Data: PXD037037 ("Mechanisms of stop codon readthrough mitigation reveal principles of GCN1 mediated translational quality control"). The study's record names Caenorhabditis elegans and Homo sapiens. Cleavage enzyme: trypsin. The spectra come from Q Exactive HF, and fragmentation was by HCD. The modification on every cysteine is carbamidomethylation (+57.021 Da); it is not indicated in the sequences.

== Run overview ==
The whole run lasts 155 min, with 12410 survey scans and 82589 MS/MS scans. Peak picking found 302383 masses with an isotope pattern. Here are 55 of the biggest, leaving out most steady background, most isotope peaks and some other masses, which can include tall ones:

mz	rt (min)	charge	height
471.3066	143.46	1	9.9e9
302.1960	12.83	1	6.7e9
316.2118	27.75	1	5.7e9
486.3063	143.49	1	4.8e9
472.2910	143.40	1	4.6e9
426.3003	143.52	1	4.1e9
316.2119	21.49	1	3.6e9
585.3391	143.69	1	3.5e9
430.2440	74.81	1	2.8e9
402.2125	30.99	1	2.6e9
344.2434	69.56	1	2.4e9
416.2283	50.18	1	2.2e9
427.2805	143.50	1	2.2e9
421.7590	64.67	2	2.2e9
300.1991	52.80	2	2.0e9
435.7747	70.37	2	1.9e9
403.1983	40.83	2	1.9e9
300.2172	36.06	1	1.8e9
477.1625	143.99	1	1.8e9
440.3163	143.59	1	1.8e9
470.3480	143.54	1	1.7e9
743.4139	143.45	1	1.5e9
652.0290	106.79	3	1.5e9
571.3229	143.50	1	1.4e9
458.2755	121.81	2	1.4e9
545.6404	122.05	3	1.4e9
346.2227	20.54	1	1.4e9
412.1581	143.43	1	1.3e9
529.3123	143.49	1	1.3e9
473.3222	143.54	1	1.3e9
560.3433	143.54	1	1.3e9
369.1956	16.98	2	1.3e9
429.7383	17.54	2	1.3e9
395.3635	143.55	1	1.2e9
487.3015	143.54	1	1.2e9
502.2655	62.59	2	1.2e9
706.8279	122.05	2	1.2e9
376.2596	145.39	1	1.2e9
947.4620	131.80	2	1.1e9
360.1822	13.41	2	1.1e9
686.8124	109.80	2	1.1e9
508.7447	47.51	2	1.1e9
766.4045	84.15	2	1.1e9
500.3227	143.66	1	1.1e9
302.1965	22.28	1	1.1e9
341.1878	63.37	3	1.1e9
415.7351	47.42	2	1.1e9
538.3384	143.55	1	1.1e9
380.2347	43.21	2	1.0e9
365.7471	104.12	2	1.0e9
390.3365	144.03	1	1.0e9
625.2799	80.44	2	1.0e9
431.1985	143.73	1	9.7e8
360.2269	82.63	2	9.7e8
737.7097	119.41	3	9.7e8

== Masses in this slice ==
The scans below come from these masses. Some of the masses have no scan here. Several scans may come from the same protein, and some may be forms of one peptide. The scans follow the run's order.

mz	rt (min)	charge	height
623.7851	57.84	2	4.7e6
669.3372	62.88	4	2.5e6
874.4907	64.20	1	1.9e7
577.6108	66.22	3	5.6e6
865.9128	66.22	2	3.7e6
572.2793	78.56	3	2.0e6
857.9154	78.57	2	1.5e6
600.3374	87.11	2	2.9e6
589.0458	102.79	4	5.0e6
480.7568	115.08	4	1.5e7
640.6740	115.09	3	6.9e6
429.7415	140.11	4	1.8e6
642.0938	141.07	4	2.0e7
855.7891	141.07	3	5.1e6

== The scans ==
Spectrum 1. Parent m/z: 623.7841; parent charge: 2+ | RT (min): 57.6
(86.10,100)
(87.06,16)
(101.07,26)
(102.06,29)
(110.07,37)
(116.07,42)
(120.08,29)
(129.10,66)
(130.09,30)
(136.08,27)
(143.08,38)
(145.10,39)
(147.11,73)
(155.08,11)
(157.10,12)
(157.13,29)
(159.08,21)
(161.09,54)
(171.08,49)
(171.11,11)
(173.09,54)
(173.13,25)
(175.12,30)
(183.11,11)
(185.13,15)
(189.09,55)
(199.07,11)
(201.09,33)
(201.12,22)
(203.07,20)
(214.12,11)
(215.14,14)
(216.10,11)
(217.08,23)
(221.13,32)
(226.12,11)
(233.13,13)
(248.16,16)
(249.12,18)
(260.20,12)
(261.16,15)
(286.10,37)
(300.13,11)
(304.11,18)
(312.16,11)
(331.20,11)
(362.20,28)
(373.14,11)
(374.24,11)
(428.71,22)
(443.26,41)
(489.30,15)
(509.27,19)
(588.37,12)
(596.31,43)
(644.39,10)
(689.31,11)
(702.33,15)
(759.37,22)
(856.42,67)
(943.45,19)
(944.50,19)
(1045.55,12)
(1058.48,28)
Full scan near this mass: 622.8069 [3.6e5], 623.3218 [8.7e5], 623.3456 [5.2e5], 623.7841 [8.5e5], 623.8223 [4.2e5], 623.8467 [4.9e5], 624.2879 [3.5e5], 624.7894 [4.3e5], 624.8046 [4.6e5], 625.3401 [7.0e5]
Explained peaks: y1+ 147.11, y8+ 856.42, y1-H2O+ 129.10, b2+ 189.09, a2+ 161.09, b2-H2O+ 171.08, y6+ 596.31, b3-H2O+ 286.10, y1-NH3+ 130.09, imm(F) 120.08, y4+ 362.20, y10+ 1058.48, imm(Y) 136.08, y8++ 428.71, y7+ 759.37, y5+ 509.27, y9+ 943.45, b3+ 304.11, y2+ 248.16, internal GGT 216.10, b4-H2O+ 373.14
Best candidate: STDSPYSFGGTK (0.99)
Source protein: Isoform a of DDRGK domain-containing protein 1 (ufbp-1, P34623-2)

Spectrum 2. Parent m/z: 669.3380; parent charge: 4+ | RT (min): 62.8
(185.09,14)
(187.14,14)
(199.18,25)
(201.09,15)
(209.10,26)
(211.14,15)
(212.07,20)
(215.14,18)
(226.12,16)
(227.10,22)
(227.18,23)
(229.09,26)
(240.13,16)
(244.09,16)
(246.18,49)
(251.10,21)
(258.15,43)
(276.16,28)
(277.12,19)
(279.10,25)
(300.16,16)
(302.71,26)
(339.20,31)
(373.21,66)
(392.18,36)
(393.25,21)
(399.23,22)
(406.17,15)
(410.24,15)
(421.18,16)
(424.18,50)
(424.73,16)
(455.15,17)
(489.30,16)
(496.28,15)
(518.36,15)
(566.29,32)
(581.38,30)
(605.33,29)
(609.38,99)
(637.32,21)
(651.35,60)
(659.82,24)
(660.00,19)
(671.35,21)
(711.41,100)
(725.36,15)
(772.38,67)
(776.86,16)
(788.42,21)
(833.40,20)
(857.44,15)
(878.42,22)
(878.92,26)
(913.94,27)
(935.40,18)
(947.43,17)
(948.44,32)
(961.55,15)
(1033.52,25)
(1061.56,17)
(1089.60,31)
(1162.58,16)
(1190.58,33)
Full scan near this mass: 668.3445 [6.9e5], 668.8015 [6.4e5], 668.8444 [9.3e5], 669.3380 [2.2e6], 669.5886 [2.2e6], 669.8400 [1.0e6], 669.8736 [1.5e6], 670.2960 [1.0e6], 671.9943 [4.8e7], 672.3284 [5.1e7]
Explained peaks: y6+ 711.41, b5+ 609.38, b14++ 772.38, y3+ 373.21, y2-H2O+ 258.15, y10++ 566.29, b10+ 1089.60, internal PIQ 339.20, a5+ 581.38, b11-NH3++ 605.33, y2+ 276.16, b17++ 913.94, b16++ iso1 878.92, b3+ 399.23, b16++ 878.42, b12++ 671.35, internal HDSD 455.15, internal PDAH 421.18, b4-NH3++ 240.13, y7++ 424.73, b7++ 410.24, b4+ 496.28, b9+ 961.55, b20+++ 725.36
Best candidate: RIEPLP[+15.9949]PAAQHDSDPDAHPIQPEK (0.35); RIEPLPP[+15.9949]AAQHDSDPDAHPIQPEK (0.35)
The fragments leave the site open.
Source protein: Polypeptide N-acetylgalactosaminyltransferase 3 (gly-3, P34678), if the peptide is right

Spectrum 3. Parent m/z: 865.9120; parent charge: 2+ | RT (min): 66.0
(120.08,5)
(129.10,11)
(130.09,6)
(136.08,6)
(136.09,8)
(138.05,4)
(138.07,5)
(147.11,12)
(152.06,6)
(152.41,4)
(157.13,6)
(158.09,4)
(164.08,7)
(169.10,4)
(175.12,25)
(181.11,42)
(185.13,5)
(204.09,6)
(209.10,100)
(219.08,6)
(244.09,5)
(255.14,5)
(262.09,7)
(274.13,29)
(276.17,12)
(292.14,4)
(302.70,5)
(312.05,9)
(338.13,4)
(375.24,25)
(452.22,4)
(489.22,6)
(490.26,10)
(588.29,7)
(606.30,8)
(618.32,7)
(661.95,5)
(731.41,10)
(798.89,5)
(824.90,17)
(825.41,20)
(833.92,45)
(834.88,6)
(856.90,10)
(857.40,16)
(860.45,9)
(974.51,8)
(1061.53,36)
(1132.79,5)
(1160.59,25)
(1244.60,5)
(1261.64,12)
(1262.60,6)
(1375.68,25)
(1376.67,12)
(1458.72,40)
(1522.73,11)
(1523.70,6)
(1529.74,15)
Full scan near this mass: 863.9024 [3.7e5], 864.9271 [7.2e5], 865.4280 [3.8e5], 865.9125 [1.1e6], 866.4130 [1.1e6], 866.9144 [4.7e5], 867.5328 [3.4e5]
Explained peaks: b2+ 209.10, precursor-CH4SO++ 833.92, a2+ 181.11, y13-CH4SO+ 1458.72, y9+ 1061.53, y1+ 175.12, y10+ 1160.59, y3+ 375.24, y12+ 1375.68, precursor-NH3++ 857.40, y11+ 1261.64, y2+ 276.17, y13+ 1522.73, y6+ 731.41, precursor-H2O++ 856.90, y4+ 490.26, y7+ 860.45, b6-CH4SO+ 606.30, y8+ 974.51, internal M[+15.9949]N 262.09, y5+ 618.32, internal AM[+15.9949] 219.08, y11-NH3+ 1244.60, internal NE 244.09, b3-H2O+ 338.13, y1-NH3+ 158.09
Best candidate: HAM[+15.9949]NTVSNELQDVTR (0.99)
Source protein: Vesicle-trafficking protein SEC22b (sec-22, Q94241)

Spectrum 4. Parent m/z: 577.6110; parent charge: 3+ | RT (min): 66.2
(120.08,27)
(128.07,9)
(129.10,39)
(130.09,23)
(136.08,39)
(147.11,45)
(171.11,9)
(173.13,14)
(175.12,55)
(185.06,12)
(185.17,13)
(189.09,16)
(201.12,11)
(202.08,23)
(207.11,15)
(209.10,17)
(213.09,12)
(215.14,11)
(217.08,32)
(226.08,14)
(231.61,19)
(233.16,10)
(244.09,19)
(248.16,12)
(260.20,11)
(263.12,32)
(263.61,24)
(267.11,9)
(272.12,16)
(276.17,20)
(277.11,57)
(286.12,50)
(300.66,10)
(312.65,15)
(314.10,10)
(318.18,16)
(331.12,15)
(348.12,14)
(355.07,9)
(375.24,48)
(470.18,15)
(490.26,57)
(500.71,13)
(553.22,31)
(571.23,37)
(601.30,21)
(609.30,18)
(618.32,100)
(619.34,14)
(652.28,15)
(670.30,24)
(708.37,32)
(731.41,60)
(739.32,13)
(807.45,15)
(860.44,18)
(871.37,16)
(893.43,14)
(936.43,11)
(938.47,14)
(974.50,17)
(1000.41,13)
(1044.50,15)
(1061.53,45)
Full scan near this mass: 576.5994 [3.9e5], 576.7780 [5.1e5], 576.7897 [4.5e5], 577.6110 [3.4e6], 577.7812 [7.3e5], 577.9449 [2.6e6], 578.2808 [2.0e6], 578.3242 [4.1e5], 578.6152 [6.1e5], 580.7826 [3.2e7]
The same neutral mass as scan 3, at another charge and at about the same time. Shared peaks include that scan's y2+, y3+, y4+, y5+, y6+, y7+, y8+ and y9+.
Explained peaks: y5+ 618.32, y6+ 731.41, y4+ 490.26, b5-H2O++ 277.11, y1+ 175.12, b5++ 286.12, y3+ 375.24, y9+ 1061.53, b5+ 571.23, b5-H2O+ 553.22, b6+ 670.30, internal SN 202.08, y5-NH3+ 601.30, y2+ 276.17, internal NE 244.09, y7+ 860.44, b2+ 209.10, y8+ 974.50, b8+ 871.37, internal SNE 331.12, y9-NH3+ 1044.50, b6-H2O+ 652.28, internal TV-CO 173.13, internal NE-H2O 226.08, b7-H2O+ 739.32, b9++ 500.71, b9+ 1000.41, internal TV 201.12, y5-H2O++ 300.66
Best candidate: HAM[+15.9949]NTVSNELQDVTR (0.99)
Source protein: Vesicle-trafficking protein SEC22b (sec-22, Q94241)

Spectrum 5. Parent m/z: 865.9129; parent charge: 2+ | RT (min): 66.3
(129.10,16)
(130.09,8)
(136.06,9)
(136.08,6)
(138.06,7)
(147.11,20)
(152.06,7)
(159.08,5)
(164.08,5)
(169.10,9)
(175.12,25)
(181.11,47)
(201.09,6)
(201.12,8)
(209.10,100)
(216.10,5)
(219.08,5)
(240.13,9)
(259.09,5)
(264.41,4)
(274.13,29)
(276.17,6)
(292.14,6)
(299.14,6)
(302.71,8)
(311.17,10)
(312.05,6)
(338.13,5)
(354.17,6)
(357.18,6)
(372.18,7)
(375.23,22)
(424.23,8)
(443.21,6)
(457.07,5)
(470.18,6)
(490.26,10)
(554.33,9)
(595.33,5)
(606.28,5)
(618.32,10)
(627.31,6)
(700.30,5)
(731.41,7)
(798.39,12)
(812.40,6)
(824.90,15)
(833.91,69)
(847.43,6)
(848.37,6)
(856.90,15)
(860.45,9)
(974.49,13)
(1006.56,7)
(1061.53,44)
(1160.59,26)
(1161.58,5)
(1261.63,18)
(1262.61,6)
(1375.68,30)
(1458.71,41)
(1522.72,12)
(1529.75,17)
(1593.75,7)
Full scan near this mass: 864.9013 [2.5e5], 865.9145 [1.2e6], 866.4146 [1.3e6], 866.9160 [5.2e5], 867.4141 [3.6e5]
The same neutral mass as scan 4, in a different charge state and at about the same time. The peaks in common include that scan's y1+, y2+, y3+, y4+, y5+, y7+, y8+ and y9+.
Explained peaks: b2+ 209.10, precursor-CH4SO++ 833.91, a2+ 181.11, y9+ 1061.53, y12+ 1375.68, y10+ 1160.59, y1+ 175.12, y3+ 375.23, y11+ 1261.63, y14-CH4SO+ 1529.75, precursor-H2O++ 856.90, y8+ 974.49, y13+ 1522.72, y5+ 618.32, y4+ 490.26, y7+ 860.45, internal TV 201.12, y14+ 1593.75, y2+ 276.17, b3-CH4SO+ 292.14, b4+ 470.18, internal NEL 357.18, internal NT 216.10, b3-H2O+ 338.13, internal AM[+15.9949] 219.08
Best candidate: HAM[+15.9949]NTVSNELQDVTR (0.99)
Source protein: Vesicle-trafficking protein SEC22b (sec-22, Q94241)

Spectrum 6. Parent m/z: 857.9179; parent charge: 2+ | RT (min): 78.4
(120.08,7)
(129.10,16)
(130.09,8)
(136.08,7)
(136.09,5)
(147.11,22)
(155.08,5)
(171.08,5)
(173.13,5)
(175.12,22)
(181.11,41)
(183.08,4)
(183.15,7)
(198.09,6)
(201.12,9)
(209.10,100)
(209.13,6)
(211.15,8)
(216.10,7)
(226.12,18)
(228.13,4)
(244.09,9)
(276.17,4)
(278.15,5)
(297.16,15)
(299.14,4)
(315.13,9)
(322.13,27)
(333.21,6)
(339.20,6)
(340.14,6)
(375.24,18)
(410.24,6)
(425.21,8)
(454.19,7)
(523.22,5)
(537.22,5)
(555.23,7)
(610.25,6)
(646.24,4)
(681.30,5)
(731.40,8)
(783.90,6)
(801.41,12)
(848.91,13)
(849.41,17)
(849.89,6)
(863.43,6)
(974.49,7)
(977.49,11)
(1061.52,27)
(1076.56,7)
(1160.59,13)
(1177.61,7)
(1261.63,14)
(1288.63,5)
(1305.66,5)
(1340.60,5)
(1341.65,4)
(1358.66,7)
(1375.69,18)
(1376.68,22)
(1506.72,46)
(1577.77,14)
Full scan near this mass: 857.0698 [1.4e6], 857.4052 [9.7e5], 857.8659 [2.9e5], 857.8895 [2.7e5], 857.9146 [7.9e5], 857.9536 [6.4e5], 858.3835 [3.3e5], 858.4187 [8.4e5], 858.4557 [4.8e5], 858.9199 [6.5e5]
Relative to scan 3, this peptide measures about 15.99 Da lighter. Shared peaks include scan 3's y2+, y3+, y6+, y8+, y9+, y10+, y11+ and y12+. Moved by the same mass: that scan's y13+ to 1506.72.
Explained peaks: b2+ 209.10, y13+ 1506.72, a2+ 181.11, b3-H2O+ 322.13, y9+ 1061.52, y1+ 175.12, y3+ 375.24, y12+ 1375.69, precursor-NH3++ 849.41, y14+ 1577.77, y11+ 1261.63, y10+ 1160.59, precursor-H2O++ 848.91, internal NE 244.09, internal TV 201.12, y6+ 731.40, b5+ 555.23, y8+ 974.49, internal NT 216.10, b4+ 454.19, y12-NH3+ 1358.66, internal NT-H2O 198.09, b3+ 340.14, b12+ 1340.60, internal TV-CO 173.13, b5-H2O+ 537.22, y2+ 276.17
Best candidate: HAMNTVSNELQDVTR (0.99)
Source protein: Vesicle-trafficking protein SEC22b (sec-22, Q94241)

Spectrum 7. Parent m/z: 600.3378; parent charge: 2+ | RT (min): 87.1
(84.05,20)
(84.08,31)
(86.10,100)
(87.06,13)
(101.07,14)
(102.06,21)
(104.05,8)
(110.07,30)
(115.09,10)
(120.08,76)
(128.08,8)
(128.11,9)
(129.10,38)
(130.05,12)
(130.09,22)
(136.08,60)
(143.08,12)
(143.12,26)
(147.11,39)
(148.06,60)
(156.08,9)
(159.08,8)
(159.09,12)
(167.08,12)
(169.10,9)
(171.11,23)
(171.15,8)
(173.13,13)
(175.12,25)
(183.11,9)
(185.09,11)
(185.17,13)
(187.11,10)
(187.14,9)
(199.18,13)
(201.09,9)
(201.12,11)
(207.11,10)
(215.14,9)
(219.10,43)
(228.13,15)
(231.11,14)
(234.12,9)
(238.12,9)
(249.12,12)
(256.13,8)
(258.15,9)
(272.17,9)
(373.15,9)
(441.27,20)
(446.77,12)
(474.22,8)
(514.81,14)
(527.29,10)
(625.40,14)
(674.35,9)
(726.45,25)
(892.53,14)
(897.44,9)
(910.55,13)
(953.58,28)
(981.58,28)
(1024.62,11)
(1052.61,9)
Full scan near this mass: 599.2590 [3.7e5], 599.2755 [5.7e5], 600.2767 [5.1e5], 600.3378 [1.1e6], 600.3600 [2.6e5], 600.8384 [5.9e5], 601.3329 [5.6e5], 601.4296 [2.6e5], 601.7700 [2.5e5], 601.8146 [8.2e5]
Explained peaks: imm(L/I) 86.10, y1+ 148.06, y2+ 219.10, a9+ 953.58, b9+ 981.58, b6+ 726.45, imm(E) 102.06, imm(E-H2O) 84.05, b8-H2O+ 892.53, b5+ 625.40, b8+ 910.55, a2+ 199.18, y1-H2O+ 130.05, b8-H2O++ 446.77, a10+ 1024.62, internal PSA-H2O 238.12, b10+ 1052.61, y2-H2O+ 201.09, internal PSA 256.13, y5+ 474.22
Best candidate: LIRLETPSAAE (0.99)
Source protein: Isoform a of DDRGK domain-containing protein 1 (ufbp-1, P34623-2) (or a close relative)

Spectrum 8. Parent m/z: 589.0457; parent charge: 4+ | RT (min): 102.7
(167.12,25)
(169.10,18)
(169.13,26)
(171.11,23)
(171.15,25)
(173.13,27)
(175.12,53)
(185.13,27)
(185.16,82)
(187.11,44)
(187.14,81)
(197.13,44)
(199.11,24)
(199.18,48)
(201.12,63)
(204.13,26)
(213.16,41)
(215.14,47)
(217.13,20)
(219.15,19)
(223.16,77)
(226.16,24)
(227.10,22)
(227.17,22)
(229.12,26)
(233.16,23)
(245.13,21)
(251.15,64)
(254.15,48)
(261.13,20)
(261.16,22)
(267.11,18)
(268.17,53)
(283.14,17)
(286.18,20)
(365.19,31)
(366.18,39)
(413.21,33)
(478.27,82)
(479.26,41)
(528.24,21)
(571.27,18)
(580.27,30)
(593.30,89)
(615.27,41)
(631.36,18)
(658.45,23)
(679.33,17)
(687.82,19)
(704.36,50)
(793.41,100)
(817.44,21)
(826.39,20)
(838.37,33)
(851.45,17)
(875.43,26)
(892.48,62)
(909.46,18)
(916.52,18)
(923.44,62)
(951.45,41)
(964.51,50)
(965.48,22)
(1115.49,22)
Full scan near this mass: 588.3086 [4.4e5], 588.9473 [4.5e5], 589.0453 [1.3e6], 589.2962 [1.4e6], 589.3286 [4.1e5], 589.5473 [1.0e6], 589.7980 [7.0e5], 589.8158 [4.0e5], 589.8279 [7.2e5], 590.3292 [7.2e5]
Explained peaks: b5+ 593.30, a2+ 223.16, b2+ 251.15, b4+ 479.26, y5+ 615.27, b3+ 366.18, y3+ 413.21, b8+ 875.43, y10+ 1115.49, y4+ 528.24
Best candidate: HIDINPANIHILDGNTSDHEK (0.90)
Source protein: Glucosamine-6-phosphate deaminase (T03F6.3, Q9XVJ2)

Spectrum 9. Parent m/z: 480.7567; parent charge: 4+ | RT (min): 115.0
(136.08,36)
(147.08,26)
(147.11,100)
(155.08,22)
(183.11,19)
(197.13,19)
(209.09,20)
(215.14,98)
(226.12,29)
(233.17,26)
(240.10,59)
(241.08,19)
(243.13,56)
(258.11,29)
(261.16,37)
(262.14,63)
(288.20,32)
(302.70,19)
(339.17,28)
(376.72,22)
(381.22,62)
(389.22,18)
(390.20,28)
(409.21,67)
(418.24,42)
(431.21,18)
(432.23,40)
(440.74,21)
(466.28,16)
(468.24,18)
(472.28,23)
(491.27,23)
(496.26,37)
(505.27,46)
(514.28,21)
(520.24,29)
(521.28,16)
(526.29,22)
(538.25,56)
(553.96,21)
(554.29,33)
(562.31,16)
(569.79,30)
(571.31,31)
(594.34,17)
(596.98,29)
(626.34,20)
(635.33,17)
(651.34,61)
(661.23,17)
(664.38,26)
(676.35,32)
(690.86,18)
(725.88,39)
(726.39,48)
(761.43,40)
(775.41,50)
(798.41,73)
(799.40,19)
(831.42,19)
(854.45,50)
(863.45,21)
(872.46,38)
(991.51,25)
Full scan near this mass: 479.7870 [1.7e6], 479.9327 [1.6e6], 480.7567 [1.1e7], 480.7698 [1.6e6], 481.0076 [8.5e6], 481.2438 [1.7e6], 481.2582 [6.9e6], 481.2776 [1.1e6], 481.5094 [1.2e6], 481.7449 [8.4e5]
Explained peaks: y1+ 147.11, a2+ 215.14, y6+ 798.41, y3+ 409.21, y2+ 262.14, y5+ 651.34, y4+ 538.25, b2+ 243.13, y12++ 775.41, y11++ 725.88, imm(Y) 136.08, y10++ 676.35, y4-H2O+ 520.24, internal FLE 390.20, b10-H2O++ 626.34, y7++ 468.24, b10++ 635.33
Best candidate: IEQVVRPYHFLEFDK (0.99)
Source protein: Vesicle-trafficking protein SEC22b (sec-22, Q94241)

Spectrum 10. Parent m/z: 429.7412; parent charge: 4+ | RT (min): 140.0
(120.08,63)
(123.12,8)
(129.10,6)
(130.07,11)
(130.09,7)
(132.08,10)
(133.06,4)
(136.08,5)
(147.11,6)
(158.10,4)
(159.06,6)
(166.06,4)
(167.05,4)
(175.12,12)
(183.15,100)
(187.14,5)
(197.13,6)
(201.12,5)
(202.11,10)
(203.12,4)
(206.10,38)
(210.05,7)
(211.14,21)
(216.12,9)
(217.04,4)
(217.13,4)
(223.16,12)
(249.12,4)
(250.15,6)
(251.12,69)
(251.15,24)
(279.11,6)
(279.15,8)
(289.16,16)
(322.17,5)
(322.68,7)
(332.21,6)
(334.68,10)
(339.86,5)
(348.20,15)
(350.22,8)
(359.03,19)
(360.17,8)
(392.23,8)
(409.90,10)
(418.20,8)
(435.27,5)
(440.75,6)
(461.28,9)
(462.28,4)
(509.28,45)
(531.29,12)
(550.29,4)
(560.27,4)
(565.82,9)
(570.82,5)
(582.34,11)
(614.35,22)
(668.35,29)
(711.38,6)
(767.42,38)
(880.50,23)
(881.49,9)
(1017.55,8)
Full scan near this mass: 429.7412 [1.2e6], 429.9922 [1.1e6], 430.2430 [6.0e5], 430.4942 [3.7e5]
Explained peaks: internal PI-CO 183.15, a2+ 251.12, imm(F) 120.08, y8++ 509.28, y6+ 767.42, y5+ 668.35, internal IH 251.15, y7+ 880.50, y10++ 614.35, internal PI 211.14, y2+ 289.16, internal PIH 348.20, y1+ 175.12, y4+ 531.29, internal IH-CO 223.16, y5++ 334.68, y10+++ 409.90, y9++ 565.82, internal IPIH 461.28, y3+ 418.20, internal HLV 350.22, y8+ 1017.55, y7++ 440.75, b2+ 279.11, y8+++ 339.86
Best candidate: MFPIPIHLVHLENR (0.99)
Source protein: Polypeptide N-acetylgalactosaminyltransferase 3 (gly-3, P34678)

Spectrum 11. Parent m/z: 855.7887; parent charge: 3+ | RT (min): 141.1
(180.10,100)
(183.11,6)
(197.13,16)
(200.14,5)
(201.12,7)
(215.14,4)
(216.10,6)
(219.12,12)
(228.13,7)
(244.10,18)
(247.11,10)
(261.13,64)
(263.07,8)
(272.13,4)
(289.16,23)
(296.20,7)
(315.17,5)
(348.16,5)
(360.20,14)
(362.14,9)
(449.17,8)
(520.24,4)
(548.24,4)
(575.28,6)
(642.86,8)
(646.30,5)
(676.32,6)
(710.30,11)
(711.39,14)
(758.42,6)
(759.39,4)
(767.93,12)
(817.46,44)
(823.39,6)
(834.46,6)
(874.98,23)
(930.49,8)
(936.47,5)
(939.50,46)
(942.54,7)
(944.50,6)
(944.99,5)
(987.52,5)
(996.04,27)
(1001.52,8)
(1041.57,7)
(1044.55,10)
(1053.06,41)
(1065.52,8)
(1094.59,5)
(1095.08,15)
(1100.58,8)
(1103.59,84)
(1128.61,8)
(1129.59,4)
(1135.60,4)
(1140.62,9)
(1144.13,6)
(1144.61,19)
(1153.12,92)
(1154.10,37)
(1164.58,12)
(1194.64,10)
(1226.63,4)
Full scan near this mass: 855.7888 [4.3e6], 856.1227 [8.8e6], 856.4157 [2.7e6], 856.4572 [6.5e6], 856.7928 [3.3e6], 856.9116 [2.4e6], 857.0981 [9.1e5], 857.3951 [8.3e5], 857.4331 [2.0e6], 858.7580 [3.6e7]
Explained peaks: y20++ 1153.12, y19++ 1103.59, b2+ 261.13, y16++ 939.50, y14++ 817.46, y18++ 1053.06, y17++ 996.04, y15++ 874.98, y2+ 289.16, b10+ 1144.61, b2-CH4SO+ 197.13, y19-NH3++ 1095.08, y12++ 711.39, b3+ 360.20, y13++ 767.93, internal M[+15.9949]V-CO 219.12, internal M[+15.9949]V 247.11, y18-NH3++ 1044.55, y21-CH4SO++ 1194.64, y16-H2O++ 930.49, y10+ 1128.61, y11++ 642.86, internal VT 201.12, internal NI 228.13, b3-CH4SO+ 296.20, y8+ 942.54, precursor-CH4SO+++ 834.46, y6+ 758.42, internal VT-H2O 183.11, internal TN 216.10, b5+ 575.28, y19-H2O++ 1094.59, internal VTN 315.17, internal NI-CO 200.14, internal M[+15.9949]VT 348.16, y17-NH3++ 987.52, y21++ 1226.63, y2-NH3+ 272.13
Best candidate: IM[+15.9949]VTNIEDVIHRGEALNILENR (0.99)
Source protein: Vesicle-trafficking protein SEC22b (sec-22, Q94241)

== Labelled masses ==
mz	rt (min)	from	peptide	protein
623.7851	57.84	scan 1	STDSPYSFGGTK	ufbp-1
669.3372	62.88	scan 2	RIEPLP[+15.9949]PAAQHDSDPDAHPIQPEK (only a guess)	gly-3, if the peptide is right
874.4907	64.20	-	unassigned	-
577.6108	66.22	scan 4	HAM[+15.9949]NTVSNELQDVTR	sec-22
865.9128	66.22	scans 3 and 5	HAM[+15.9949]NTVSNELQDVTR	sec-22
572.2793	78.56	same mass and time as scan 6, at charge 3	HAMNTVSNELQDVTR	sec-22
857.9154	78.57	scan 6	HAMNTVSNELQDVTR	sec-22
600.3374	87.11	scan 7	LIRLETPSAAE	ufbp-1 (or a close relative)
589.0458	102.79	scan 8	HIDINPANIHILDGNTSDHEK	T03F6.3
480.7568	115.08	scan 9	IEQVVRPYHFLEFDK	sec-22
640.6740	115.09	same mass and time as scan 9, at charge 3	IEQVVRPYHFLEFDK	sec-22
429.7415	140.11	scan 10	MFPIPIHLVHLENR	gly-3
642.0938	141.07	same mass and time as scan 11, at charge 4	IM[+15.9949]VTNIEDVIHRGEALNILENR	sec-22
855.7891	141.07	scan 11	IM[+15.9949]VTNIEDVIHRGEALNILENR	sec-22

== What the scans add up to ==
- Scans 1 and 7: 2 peptides of Isoform a of DDRGK domain-containing protein 1 (ufbp-1, P34623-2). These scans cover residues 8-19 and 314-324 of its 324 residues. 1 of the peptides could also come from a close relative.
- Scans 3, 4, 5, 6, 9 and 11: 3 peptides of Vesicle-trafficking protein SEC22b (sec-22, Q94241). These scans cover residues 103-117 and 132-168 of its 214 residues.